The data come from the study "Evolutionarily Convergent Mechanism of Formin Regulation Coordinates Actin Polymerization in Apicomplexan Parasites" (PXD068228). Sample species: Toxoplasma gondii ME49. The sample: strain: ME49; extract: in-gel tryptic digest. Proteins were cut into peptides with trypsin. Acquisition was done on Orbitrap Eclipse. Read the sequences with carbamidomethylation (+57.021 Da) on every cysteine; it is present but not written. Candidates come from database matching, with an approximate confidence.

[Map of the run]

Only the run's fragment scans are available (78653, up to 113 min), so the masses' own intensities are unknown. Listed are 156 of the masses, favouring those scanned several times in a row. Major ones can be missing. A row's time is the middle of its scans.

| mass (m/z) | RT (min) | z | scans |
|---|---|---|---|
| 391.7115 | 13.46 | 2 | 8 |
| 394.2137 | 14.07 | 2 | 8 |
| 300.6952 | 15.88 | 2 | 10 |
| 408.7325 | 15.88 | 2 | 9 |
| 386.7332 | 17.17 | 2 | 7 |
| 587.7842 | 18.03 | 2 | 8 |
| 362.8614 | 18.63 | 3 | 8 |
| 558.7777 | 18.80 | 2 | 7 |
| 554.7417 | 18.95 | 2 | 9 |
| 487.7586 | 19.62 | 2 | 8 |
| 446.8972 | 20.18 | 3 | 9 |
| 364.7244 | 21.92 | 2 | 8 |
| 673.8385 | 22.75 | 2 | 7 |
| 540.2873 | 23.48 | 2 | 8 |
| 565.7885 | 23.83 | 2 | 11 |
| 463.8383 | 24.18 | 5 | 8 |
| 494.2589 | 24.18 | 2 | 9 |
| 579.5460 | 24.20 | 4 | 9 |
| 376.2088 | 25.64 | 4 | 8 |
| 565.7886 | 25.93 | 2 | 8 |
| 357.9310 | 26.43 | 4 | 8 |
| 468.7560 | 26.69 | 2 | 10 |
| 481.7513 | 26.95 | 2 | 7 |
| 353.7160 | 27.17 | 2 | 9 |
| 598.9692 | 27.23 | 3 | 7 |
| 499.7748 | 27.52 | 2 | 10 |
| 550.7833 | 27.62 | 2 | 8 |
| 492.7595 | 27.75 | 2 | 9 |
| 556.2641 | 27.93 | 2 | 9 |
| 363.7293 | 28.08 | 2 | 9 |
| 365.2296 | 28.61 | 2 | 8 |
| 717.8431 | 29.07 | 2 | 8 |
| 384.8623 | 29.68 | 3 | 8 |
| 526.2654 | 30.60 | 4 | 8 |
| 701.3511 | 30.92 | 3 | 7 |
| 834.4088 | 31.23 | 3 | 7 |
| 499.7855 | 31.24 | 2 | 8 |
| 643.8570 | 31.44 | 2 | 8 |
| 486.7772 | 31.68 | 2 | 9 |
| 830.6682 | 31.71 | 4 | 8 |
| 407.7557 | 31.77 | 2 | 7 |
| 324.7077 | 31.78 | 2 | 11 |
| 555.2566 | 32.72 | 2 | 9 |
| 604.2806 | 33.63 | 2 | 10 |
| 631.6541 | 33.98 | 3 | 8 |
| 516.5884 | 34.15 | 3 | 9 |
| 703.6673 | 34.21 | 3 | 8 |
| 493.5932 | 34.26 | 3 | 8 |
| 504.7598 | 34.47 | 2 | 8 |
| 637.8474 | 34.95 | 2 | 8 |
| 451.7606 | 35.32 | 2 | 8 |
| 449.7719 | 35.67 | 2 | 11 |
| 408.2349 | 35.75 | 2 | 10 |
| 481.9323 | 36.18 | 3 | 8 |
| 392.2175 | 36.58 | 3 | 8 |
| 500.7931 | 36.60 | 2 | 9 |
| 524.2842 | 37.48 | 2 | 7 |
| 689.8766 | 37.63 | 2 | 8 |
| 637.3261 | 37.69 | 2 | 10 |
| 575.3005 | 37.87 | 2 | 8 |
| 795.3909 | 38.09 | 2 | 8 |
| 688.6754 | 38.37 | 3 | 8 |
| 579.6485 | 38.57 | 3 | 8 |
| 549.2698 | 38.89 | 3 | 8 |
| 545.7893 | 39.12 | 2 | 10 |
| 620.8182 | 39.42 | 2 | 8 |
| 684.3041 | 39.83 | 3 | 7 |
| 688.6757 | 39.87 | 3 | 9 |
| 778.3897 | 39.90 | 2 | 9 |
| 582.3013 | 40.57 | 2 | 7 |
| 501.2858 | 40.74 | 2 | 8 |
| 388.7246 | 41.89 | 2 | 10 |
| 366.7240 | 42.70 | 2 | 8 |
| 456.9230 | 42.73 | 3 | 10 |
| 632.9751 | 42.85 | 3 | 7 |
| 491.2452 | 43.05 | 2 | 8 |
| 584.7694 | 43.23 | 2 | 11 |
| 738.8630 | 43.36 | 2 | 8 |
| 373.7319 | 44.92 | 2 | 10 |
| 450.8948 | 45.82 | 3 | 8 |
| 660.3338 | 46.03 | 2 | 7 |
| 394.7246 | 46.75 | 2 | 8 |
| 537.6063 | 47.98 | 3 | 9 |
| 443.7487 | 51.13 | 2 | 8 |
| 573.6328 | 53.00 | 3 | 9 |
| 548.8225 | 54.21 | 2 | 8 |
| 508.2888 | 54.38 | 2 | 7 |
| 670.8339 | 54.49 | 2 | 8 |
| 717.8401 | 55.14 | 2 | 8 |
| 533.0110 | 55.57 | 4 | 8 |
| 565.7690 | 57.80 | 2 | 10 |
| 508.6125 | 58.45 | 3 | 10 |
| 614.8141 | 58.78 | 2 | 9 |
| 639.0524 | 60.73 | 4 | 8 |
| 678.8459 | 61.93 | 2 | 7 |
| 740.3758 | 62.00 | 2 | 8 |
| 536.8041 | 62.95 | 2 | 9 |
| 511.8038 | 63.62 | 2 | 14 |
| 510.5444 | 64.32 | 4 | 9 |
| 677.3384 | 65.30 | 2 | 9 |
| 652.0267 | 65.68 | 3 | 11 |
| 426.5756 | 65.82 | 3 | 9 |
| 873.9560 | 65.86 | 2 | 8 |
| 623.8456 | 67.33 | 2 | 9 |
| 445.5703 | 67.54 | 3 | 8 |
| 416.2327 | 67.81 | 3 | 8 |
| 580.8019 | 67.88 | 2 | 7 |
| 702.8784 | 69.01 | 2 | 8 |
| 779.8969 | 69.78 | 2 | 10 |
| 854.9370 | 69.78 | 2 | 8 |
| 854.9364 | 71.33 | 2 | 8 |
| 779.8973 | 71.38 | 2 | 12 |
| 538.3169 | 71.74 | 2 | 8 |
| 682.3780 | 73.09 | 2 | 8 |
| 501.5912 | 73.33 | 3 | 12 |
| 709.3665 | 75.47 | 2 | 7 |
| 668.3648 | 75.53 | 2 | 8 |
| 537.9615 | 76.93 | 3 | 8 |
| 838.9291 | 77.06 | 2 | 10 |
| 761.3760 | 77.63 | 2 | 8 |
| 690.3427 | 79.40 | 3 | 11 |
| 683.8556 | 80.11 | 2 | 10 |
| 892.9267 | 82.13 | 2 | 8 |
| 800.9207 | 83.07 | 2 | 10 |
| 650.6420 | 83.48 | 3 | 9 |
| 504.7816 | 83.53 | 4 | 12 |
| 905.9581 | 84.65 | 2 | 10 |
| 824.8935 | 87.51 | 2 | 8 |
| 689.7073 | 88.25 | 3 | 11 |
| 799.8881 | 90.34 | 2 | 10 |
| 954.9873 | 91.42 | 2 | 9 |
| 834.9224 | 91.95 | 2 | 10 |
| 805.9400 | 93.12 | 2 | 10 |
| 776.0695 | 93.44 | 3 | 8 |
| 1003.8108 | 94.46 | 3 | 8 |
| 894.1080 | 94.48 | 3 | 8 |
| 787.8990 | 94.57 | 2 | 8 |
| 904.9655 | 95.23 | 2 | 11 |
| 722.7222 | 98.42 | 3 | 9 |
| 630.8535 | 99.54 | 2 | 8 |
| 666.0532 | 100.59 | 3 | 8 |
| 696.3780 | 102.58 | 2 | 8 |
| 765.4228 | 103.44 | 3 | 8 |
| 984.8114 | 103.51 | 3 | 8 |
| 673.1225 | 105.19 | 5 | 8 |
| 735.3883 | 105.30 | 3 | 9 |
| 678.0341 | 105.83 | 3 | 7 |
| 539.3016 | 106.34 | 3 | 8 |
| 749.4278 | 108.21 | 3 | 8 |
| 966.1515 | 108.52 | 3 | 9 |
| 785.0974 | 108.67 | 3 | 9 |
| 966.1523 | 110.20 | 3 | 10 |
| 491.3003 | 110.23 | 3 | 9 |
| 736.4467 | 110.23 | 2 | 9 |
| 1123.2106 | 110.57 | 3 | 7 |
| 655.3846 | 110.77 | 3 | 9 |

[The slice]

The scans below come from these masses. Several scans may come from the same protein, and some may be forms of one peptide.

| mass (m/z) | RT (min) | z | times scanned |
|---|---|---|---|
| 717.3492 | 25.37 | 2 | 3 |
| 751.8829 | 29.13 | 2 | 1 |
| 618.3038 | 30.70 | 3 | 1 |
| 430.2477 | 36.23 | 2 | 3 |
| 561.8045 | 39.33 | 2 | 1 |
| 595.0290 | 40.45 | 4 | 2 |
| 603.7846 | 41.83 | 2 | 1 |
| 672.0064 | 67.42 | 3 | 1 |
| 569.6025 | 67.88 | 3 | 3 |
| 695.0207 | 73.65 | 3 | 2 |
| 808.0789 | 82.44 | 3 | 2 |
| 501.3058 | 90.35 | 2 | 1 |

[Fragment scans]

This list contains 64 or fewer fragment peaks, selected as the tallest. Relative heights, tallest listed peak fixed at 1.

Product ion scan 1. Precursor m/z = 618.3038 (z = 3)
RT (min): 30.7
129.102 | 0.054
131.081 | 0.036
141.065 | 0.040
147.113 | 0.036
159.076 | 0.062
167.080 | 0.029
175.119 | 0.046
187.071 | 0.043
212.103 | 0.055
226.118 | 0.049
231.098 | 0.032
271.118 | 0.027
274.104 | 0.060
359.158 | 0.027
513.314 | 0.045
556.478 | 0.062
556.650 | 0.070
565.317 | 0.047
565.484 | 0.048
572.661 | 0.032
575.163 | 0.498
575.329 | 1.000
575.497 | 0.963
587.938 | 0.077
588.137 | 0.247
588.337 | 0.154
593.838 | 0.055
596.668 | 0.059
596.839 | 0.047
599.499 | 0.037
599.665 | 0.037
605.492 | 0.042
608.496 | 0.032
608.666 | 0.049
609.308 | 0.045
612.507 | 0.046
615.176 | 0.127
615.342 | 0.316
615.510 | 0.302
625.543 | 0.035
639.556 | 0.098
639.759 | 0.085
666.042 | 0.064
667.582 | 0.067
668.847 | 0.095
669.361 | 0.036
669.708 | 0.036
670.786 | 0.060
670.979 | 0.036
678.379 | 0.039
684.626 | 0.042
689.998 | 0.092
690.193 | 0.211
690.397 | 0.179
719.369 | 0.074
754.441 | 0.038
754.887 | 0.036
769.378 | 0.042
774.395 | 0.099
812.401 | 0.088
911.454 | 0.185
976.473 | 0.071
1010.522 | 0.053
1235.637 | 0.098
Sequences that fit:
1. ASADATTPQVHCTPIAGR (99%)
From: Sjogren's syndrome/scleroderma autoantigen 1 (Autoantigen p27) protein (TGME49_212260, S8GEK6)
Ions assigned: {"y(8)": 911.45, "y(7)": 774.40, "y(11)": 1235.64, "y(12)^2": 668.85, "y(15)^2": 812.40, "y(13)^2": 719.37, "b(2)": 159.08, "b(3)-H2O": 212.10, "y(9)": 1010.52, "y(1)": 175.12, "y(5)": 513.31, "b(2)-H2O": 141.07, "a(2)": 131.08, "y(14)^2": 754.89}

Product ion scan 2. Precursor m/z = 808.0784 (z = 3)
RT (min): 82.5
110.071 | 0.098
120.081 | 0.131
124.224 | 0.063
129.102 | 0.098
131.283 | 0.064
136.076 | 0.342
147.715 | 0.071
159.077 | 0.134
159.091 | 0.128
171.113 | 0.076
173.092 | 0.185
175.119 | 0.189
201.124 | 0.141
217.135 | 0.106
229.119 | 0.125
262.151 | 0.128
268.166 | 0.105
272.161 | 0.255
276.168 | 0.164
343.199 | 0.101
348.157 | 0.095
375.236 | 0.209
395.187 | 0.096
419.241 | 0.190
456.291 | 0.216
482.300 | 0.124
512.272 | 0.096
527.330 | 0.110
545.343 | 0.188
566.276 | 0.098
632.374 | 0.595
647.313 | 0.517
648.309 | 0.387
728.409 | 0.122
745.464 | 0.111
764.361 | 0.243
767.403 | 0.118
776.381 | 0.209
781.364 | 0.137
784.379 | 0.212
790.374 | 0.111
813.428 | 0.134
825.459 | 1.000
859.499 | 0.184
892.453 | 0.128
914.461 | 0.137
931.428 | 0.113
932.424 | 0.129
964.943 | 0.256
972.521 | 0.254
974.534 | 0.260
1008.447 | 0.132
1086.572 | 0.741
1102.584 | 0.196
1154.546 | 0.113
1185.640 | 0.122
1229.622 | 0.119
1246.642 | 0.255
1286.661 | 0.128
Sequences that fit:
1. TAVALAEQAYSAGSQDNLSAVVTR (99%)
From: Protein phosphatase 2C domain-containing protein (TGME49_278510, S8EWC1)
Ions assigned: {"y(6)": 632.37, "immonium Y": 136.08, "y(9)": 974.53, "b(3)": 272.16, "y(12)": 1246.64, "b(5)": 456.29, "y(15)^2": 784.38, "y(3)": 375.24, "y(10)": 1102.58, "y(1)": 175.12, "y(5)": 545.34, "b(2)": 173.09, "y(8)": 859.50, "y(2)": 276.17, "y(12)-NH3": 1229.62, "b(8)-NH3": 767.40, "y(7)": 745.46, "y(5)-H2O": 527.33, "b(4)": 343.20}

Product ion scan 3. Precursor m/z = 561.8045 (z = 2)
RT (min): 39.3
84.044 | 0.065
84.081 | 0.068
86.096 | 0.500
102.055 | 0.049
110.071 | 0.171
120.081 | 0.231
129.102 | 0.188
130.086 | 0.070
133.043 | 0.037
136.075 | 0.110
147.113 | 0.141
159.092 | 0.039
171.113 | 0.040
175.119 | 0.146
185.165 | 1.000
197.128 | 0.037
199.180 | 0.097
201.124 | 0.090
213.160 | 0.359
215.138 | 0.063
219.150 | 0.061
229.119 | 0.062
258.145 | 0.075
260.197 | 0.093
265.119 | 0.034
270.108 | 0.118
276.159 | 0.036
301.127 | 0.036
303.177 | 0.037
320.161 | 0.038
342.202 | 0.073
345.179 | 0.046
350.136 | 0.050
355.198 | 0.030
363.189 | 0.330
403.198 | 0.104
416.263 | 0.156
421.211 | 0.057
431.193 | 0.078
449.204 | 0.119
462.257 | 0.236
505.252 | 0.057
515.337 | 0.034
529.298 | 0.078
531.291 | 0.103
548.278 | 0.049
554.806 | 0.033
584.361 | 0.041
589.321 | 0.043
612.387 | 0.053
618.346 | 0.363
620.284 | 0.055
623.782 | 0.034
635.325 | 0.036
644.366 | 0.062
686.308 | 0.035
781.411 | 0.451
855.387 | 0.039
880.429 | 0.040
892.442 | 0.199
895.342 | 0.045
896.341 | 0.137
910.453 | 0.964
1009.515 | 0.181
Sequences that fit:
1. LVEYGVVSEK (99%)
From: Lysine decarboxylase family protein (TGME49_236570, S8G4S4)
Ions assigned: {"a(2)": 185.17, "y(8)": 910.45, "immonium L/I": 86.10, "y(7)": 781.41, "y(6)": 618.35, "b(2)": 213.16, "y(3)": 363.19, "y(4)": 462.26, "y(8)-H2O": 892.44, "y(1)-H2O": 129.10, "y(9)": 1009.52, "y(1)": 147.11, "int VEYG": 449.20, "immonium Y": 136.08, "int VE-CO": 201.12, "y(2)-H2O": 258.15, "b(3)": 342.20, "y(1)-NH3": 130.09, "immonium K-NH3": 84.08, "immonium E-H2O": 84.04, "int VE": 229.12, "int EYG": 350.14, "immonium E": 102.06, "y(3)-H2O": 345.18, "int YGV": 320.16, "y(2)": 276.16}

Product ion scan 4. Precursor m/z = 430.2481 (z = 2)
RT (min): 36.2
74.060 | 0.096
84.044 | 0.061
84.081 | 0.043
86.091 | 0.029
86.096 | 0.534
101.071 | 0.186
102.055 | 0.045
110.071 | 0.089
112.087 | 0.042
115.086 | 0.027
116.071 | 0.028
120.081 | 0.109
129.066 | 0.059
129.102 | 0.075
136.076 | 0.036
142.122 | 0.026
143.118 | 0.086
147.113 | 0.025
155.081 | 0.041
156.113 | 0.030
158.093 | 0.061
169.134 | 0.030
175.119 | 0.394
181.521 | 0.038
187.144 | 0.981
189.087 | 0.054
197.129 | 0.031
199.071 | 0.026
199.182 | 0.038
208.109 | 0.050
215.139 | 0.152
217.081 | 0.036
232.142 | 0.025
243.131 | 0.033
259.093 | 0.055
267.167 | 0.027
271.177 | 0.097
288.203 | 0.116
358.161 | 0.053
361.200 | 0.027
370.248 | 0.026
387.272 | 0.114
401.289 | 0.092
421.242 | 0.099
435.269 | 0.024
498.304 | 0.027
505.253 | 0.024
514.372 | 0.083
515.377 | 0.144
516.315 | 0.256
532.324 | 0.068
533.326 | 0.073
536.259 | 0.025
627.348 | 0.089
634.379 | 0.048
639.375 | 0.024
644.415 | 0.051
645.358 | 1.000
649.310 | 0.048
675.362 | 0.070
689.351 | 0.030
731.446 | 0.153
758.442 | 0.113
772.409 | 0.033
Sequences that fit:
1. TLEEVIR (99%)
From: Superoxide dismutase (SOD, A0A125YQP0)
Ions assigned: {"y(5)": 645.36, "a(2)": 187.14, "immonium L/I": 86.10, "y(1)": 175.12, "y(4)": 516.32, "b(2)": 215.14, "y(2)": 288.20, "y(3)": 387.27, "y(6)": 758.44, "precursor-H2O^2": 421.24, "y(2)-NH3": 271.18, "a(1)": 74.06, "y(5)-H2O": 627.35, "immonium E-H2O": 84.04, "y(1)-NH3": 158.09, "int EE": 259.09, "int EEV": 358.16, "immonium E": 102.06, "immonium R-NH3": 112.09, "b(2)-H2O": 197.13, "y(4)-H2O": 498.30, "y(3)-NH3": 370.25}

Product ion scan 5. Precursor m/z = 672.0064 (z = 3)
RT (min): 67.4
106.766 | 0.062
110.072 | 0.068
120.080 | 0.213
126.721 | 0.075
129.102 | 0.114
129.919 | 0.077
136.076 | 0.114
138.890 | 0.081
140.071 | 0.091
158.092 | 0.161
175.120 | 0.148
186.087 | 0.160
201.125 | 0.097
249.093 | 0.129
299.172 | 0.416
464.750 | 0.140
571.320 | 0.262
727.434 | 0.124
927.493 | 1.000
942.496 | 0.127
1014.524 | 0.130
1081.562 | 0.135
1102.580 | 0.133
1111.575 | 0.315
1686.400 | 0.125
Sequences that fit:
1. NALFSAGAGNPSPTSAPGLER (90%)
From: Protein phosphatase 2C domain-containing protein (TGME49_278510, S8EWC1)
Ions assigned: {"y(9)": 927.49, "b(3)": 299.17, "y(11)": 1111.58, "y(5)": 571.32, "immonium F": 120.08, "a(2)": 158.09, "b(2)": 186.09, "y(1)": 175.12, "y(10)": 1014.52}

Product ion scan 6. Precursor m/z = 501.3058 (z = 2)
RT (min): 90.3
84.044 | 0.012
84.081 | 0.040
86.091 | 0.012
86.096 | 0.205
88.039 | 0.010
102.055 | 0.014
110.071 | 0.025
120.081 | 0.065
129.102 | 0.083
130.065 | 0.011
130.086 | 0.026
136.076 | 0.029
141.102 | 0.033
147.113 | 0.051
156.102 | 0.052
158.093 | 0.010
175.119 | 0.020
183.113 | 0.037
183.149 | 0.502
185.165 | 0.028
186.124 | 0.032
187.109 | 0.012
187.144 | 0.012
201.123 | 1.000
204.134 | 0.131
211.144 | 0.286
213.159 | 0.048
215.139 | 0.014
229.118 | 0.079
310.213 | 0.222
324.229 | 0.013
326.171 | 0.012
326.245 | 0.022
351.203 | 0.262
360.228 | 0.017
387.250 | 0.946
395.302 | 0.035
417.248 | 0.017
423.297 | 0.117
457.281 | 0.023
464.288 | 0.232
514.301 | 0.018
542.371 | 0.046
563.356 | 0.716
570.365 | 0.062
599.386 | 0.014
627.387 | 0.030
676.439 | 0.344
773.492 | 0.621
Sequences that fit:
1. DIPIVLFGK (99%)
From: Lysine decarboxylase family protein (TGME49_236570, S8G4S4)
Ions assigned: {"a(2)": 201.12, "y(7)^2": 387.25, "y(5)": 563.36, "y(7)": 773.49, "int IP-CO": 183.15, "y(6)": 676.44, "int IP": 211.14, "y(3)": 351.20, "y(4)": 464.29, "int PIV": 310.21, "immonium L/I": 86.10, "y(2)": 204.13, "int IPIV": 423.30, "y(1)-H2O": 129.10, "b(2)": 229.12, "immonium F": 120.08, "int PIVLF": 570.37, "y(1)": 147.11, "int IV": 213.16, "immonium K-NH3": 84.08, "y(2)-H2O": 186.12, "int PIVLFG": 627.39, "int IV-CO": 185.17, "y(1)-NH3": 130.09, "int IVL": 326.25, "int VLFG": 417.25, "int VLF": 360.23, "int IPI": 324.23, "b(3)": 326.17, "y(2)-NH3": 187.11, "a(1)": 88.04}

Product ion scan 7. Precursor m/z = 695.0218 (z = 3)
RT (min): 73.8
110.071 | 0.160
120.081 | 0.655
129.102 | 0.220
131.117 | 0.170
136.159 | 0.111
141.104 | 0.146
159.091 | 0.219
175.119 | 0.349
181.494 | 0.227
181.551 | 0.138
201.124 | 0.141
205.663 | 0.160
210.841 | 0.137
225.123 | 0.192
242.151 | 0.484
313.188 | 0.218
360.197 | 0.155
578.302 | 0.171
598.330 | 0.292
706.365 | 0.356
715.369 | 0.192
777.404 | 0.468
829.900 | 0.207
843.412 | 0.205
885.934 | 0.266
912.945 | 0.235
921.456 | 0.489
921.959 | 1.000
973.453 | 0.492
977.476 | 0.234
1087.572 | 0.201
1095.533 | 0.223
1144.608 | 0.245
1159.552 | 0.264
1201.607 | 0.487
Sequences that fit:
1. IQALFDGHGGPNVAQFAANR (99%)
From: Protein phosphatase 2C domain-containing protein (TGME49_278510, S8EWC1)
Ions assigned: {"y(18)^2+i": 921.96, "immonium F": 120.08, "y(18)^2": 921.46, "y(12)": 1201.61, "b(2)": 242.15, "y(7)": 777.40, "y(6)": 706.37, "y(1)": 175.12, "y(17)^2": 885.93, "y(18)-NH3^2": 912.95, "b(3)": 313.19, "y(10)": 1087.57, "b(2)-NH3": 225.12, "y(5)": 578.30, "immonium H": 110.07, "y(3)": 360.20}

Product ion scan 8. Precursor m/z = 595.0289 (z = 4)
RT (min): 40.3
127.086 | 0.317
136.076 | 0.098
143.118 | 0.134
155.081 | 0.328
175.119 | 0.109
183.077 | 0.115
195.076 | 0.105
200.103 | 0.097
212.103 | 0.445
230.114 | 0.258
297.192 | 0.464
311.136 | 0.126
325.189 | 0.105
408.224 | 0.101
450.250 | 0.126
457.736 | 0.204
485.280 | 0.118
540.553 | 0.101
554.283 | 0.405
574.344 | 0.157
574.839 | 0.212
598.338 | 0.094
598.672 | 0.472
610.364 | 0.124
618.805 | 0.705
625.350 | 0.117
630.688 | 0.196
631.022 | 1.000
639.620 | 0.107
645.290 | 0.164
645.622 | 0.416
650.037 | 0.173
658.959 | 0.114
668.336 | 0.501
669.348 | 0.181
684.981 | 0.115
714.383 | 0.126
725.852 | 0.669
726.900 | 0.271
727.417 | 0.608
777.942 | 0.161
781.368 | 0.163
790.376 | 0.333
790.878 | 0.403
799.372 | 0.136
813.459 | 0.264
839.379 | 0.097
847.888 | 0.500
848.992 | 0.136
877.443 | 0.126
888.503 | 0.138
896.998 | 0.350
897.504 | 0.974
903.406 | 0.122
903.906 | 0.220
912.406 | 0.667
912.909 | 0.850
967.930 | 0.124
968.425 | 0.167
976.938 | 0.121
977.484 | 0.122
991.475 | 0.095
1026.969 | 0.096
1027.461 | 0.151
Sequences that fit:
1. GPGLTQEDEDVEERDKEQFR (99%)
From: Sjogren's syndrome/scleroderma autoantigen 1 (Autoantigen p27) protein (TGME49_212260, S8GEK6)
Ions assigned: {"y(14)^2+i": 912.91, "y(9)^2": 618.81, "y(11)^2": 725.85, "y(14)^2": 912.41, "y(10)^2": 668.34, "y(13)^2": 847.89, "a(4)": 297.19, "b(3)": 212.10, "y(12)^2+i": 790.88, "y(12)^2": 790.38, "b(2)": 155.08, "a(2)": 127.09, "y(14)-NH3^2": 903.91, "y(15)-NH3^2+i": 968.43, "y(12)-H2O^2": 781.37, "y(16)^2+i": 1027.46, "y(3)": 450.25, "y(15)-NH3^2": 967.93, "y(14)-H2O^2": 903.41, "y(16)^3": 684.98, "y(1)": 175.12, "b(4)": 325.19, "b(5)-H2O": 408.22, "y(13)-NH3^2": 839.38, "y(16)^2": 1026.97}

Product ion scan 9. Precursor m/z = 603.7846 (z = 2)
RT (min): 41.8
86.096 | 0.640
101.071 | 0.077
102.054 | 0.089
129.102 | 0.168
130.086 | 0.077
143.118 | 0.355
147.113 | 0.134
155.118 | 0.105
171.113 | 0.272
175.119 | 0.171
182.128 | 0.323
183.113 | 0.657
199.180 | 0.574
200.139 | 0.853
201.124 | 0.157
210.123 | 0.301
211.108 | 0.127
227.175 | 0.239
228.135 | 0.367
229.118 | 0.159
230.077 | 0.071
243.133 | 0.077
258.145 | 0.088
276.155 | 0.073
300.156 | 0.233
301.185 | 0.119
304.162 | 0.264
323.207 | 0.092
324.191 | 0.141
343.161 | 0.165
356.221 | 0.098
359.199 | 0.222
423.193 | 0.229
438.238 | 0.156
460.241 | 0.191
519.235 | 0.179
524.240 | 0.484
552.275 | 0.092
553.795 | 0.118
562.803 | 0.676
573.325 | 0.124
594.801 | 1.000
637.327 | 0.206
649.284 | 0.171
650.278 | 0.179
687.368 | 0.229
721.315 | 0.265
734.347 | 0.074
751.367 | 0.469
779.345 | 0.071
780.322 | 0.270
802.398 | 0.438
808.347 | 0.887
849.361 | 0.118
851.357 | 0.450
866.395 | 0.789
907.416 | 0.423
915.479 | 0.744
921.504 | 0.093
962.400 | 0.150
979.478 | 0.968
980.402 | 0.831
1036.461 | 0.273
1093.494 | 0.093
Sequences that fit:
1. GIEVSAMCPSR (99%)
From: Sjogren's syndrome/scleroderma autoantigen 1 (Autoantigen p27) protein (TGME49_212260, S8GEK6)
Ions assigned: {"y(7)": 808.35, "immonium L/I": 86.10, "y(8)": 907.42, "a(2)": 143.12, "y(9)": 1036.46, "b(2)": 171.11, "y(6)": 721.32, "b(3)": 300.16, "y(4)": 519.24, "y(5)": 650.28, "y(1)": 175.12, "immonium E": 102.05, "int VSA": 258.15}

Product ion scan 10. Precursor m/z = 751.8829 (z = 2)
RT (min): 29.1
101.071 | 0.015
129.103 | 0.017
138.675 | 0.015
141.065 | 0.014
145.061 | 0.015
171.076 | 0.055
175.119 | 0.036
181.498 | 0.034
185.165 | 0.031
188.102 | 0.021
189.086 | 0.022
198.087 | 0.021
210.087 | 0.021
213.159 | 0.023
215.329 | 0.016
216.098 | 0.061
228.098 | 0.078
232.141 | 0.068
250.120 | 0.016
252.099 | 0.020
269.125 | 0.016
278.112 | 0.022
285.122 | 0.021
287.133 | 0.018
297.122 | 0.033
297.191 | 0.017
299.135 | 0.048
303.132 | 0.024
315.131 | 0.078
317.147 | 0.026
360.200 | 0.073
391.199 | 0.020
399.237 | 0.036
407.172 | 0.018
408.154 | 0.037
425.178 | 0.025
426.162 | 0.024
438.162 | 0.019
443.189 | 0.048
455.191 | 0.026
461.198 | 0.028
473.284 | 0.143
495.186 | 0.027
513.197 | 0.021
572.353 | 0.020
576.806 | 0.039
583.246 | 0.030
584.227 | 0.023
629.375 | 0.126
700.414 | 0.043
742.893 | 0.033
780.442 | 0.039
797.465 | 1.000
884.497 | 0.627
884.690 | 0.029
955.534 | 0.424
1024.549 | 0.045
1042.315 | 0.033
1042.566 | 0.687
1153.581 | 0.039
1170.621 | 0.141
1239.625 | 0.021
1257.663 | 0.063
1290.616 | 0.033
Sequences that fit:
1. GSTSQSASPAGVIQGR (99%)
From: Lysine decarboxylase family protein (TGME49_236570, S8G4S4)
Ions assigned: {"y(8)": 797.47, "y(11)": 1042.57, "y(9)": 884.50, "y(10)": 955.53, "y(4)": 473.28, "y(12)": 1170.62, "y(6)": 629.38, "b(3)-H2O": 228.10, "b(4)-H2O": 315.13, "y(3)": 360.20, "y(2)": 232.14, "y(13)": 1257.66, "int SQ": 216.10, "int ST-H2O": 171.08, "b(5)-H2O": 443.19, "int TSQ-H2O": 299.14, "y(11)-H2O": 1024.55, "y(7)": 700.41, "y(12)-H2O^2": 576.81, "y(8)-NH3": 780.44, "y(1)": 175.12, "y(8)^2": 399.24, "int VI-CO": 185.17, "b(5)": 461.20, "int TSQ": 317.15, "int SQS": 303.13, "int VI": 213.16, "int ST": 189.09, "int SQ-H2O": 198.09, "int SQ-CO": 188.10, "int SQS-H2O": 285.12, "y(5)": 572.35, "int QSA": 287.13, "int QSA-H2O": 269.13, "immonium Q": 101.07, "b(2)": 145.06}

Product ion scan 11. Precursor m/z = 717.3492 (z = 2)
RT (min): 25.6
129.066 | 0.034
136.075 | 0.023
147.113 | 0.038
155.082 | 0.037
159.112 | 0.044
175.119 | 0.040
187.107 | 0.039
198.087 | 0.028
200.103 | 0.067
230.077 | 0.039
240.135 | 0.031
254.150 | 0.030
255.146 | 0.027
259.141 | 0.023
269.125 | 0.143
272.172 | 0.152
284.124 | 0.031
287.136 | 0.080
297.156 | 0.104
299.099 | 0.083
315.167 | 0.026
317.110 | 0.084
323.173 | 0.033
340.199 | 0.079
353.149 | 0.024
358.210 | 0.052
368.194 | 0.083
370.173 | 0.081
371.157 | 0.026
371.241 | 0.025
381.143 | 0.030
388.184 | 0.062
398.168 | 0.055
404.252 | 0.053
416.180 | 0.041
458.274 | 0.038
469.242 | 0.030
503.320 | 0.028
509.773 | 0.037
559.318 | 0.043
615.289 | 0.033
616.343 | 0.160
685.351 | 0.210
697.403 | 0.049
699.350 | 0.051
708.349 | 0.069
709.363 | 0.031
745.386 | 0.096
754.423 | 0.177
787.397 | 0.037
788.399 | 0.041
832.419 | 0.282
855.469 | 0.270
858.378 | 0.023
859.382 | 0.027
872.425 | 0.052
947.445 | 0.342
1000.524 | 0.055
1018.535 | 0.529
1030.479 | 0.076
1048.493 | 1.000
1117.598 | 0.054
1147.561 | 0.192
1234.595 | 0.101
Sequences that fit:
1. AGASVTDSEGTSVPR (99%)
From: Protein phosphatase 2C domain-containing protein (TGME49_278510, S8EWC1)
Ions assigned: {"y(10)": 1048.49, "y(9)": 947.45, "y(8)": 832.42, "y(11)": 1147.56, "y(6)": 616.34, "y(2)": 272.17, "b(4)-H2O": 269.13, "y(12)": 1234.60, "y(7)": 745.39, "b(5)-H2O": 368.19, "b(4)": 287.14, "y(10)-H2O": 1030.48, "precursor-H2O^2": 708.35, "b(3)": 200.10, "int SV-CO": 159.11, "y(5)": 559.32, "y(1)": 175.12, "int SV": 187.11, "y(4)": 458.27, "b(2)": 129.07, "b(6)-H2O": 469.24, "y(2)-NH3": 255.15, "int GASV": 315.17, "y(3)": 371.24, "a(4)": 259.14}

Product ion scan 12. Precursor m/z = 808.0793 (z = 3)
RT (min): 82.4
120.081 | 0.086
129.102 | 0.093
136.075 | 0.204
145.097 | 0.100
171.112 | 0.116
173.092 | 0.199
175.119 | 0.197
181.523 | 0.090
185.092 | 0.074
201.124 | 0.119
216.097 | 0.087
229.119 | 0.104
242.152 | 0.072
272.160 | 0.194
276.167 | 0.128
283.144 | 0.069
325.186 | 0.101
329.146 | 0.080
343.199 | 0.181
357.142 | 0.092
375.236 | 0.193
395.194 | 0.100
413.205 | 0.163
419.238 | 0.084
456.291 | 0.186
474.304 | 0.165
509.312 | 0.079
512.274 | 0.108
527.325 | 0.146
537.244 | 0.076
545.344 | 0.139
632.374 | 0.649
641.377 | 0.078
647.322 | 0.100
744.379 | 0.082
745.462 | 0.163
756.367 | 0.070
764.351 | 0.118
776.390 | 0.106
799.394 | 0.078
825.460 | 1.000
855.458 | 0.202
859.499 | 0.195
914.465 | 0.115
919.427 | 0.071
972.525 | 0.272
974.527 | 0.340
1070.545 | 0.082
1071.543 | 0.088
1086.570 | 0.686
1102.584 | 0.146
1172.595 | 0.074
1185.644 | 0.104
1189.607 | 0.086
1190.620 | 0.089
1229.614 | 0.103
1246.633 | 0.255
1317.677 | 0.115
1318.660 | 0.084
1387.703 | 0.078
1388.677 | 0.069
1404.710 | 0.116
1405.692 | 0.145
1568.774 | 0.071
The same precursor as scan 2 and at about the same time. The peaks in common include that scan's y(3), y(5), y(6), y(7), y(8), y(9), y(10) and y(12).
Sequences that fit:
1. TAVALAEQAYSAGSQDNLSAVVTR (99%)
From: Protein phosphatase 2C domain-containing protein (TGME49_278510, S8EWC1)
Ions assigned: {"y(6)": 632.37, "y(9)": 974.53, "y(12)": 1246.63, "immonium Y": 136.08, "b(9)": 855.46, "b(2)": 173.09, "y(1)": 175.12, "y(8)": 859.50, "b(3)": 272.16, "y(3)": 375.24, "y(4)-H2O": 456.29, "b(4)": 343.20, "y(4)": 474.30, "y(7)": 745.46, "y(10)": 1102.58, "y(5)": 545.34, "y(2)": 276.17, "int LS": 201.12, "int AV": 171.11, "y(14)": 1404.71, "y(13)": 1317.68, "y(12)-NH3": 1229.61, "b(4)-H2O": 325.19, "a(2)": 145.10, "y(11)+i": 1190.62, "int SQ": 216.10, "y(11)": 1189.61, "int AEQ": 329.15, "b(6)-H2O": 509.31, "y(11)-NH3": 1172.60, "int AVA": 242.15}

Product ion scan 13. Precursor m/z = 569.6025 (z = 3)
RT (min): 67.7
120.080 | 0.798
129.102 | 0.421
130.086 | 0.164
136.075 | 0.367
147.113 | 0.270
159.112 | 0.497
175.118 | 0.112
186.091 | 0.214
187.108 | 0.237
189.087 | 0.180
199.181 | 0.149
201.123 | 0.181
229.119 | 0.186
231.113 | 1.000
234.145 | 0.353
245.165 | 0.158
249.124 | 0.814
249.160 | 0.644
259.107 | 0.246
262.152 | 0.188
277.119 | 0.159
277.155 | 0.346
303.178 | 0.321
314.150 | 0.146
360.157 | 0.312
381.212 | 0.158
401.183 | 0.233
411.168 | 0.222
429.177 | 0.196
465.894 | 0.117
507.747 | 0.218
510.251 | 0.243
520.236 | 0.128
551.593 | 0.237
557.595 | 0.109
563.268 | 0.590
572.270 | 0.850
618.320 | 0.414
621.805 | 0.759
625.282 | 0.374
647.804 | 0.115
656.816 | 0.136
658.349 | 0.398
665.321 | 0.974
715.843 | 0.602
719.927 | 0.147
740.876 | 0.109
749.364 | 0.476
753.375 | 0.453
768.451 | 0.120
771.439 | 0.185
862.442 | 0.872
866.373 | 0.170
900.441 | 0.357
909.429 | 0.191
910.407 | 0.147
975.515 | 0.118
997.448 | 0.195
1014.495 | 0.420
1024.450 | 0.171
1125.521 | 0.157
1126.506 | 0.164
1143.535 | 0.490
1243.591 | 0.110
Sequences that fit:
1. EFTSVENFKDEFSK (99%)
From: Superoxide dismutase (SOD, A0A125YQP0)
Ions assigned: {"y(11)^2": 665.32, "y(9)^2": 572.27, "a(2)": 249.12, "immonium F": 120.08, "y(10)^2": 621.81, "y(12)^2": 715.84, "y(9)-H2O^2": 563.27, "int SV-CO": 159.11, "y(9)": 1143.54, "y(6)": 753.38, "y(1)-H2O": 129.10, "y(8)": 1014.50, "y(5)": 625.28, "y(7)": 900.44, "y(2)": 234.15, "b(3)-H2O": 360.16, "y(1)": 147.11, "b(2)-H2O": 259.11, "y(4)": 510.25, "int SV": 187.11, "y(8)^2": 507.75, "y(8)-NH3": 997.45, "int VE": 229.12, "int VE-CO": 201.12, "int TS": 189.09, "y(1)-NH3": 130.09, "y(9)-NH3": 1126.51, "b(2)": 277.12, "y(3)": 381.21, "y(9)-H2O": 1125.52, "y(11)-NH3^2": 656.82, "int FKDE": 520.24}

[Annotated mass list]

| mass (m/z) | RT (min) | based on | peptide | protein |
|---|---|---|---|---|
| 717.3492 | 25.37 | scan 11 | AGASVTDSEGTSVPR | Protein phosphatase 2C domain-containing protein (S8EWC1) |
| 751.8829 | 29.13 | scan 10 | GSTSQSASPAGVIQGR | Lysine decarboxylase family protein (S8G4S4) |
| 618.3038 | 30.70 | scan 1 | ASADATTPQVHCTPIAGR | Sjogren's syndrome/scleroderma autoantigen 1 (Autoantigen p27) protein (S8GEK6) |
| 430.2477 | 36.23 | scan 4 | TLEEVIR | SOD |
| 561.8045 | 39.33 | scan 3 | LVEYGVVSEK | Lysine decarboxylase family protein (S8G4S4) |
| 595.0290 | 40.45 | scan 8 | GPGLTQEDEDVEERDKEQFR | Sjogren's syndrome/scleroderma autoantigen 1 (Autoantigen p27) protein (S8GEK6) |
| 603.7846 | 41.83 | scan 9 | GIEVSAMCPSR | Sjogren's syndrome/scleroderma autoantigen 1 (Autoantigen p27) protein (S8GEK6) |
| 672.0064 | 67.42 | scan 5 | NALFSAGAGNPSPTSAPGLER | Protein phosphatase 2C domain-containing protein (S8EWC1) |
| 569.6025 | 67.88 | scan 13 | EFTSVENFKDEFSK | SOD |
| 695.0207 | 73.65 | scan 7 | IQALFDGHGGPNVAQFAANR | Protein phosphatase 2C domain-containing protein (S8EWC1) |
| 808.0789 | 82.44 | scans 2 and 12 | TAVALAEQAYSAGSQDNLSAVVTR | Protein phosphatase 2C domain-containing protein (S8EWC1) |
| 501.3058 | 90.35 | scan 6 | DIPIVLFGK | Lysine decarboxylase family protein (S8G4S4) |

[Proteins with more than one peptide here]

- Scans 1, 8 and 9: 3 peptides of Sjogren's syndrome/scleroderma autoantigen 1 (Autoantigen p27) protein (TGME49_212260, S8GEK6). These scans cover residues 126-143, 195-214 and 284-294 of its 351 residues.
- Scans 2, 5, 7, 11 and 12: 4 peptides of Protein phosphatase 2C domain-containing protein (TGME49_278510, S8EWC1). These scans cover residues 33-53, 113-132, 265-279 and 358-381 of its 428 residues.
- Scans 3, 6 and 10: 3 peptides of Lysine decarboxylase family protein (TGME49_236570, S8G4S4). These scans cover residues 298-306, 318-327 and 374-389 of its 397 residues.
- Scans 4 and 13: 2 peptides of Superoxide dismutase (SOD, A0A125YQP0). These scans cover residues 52-58 and 103-116 of its 201 residues.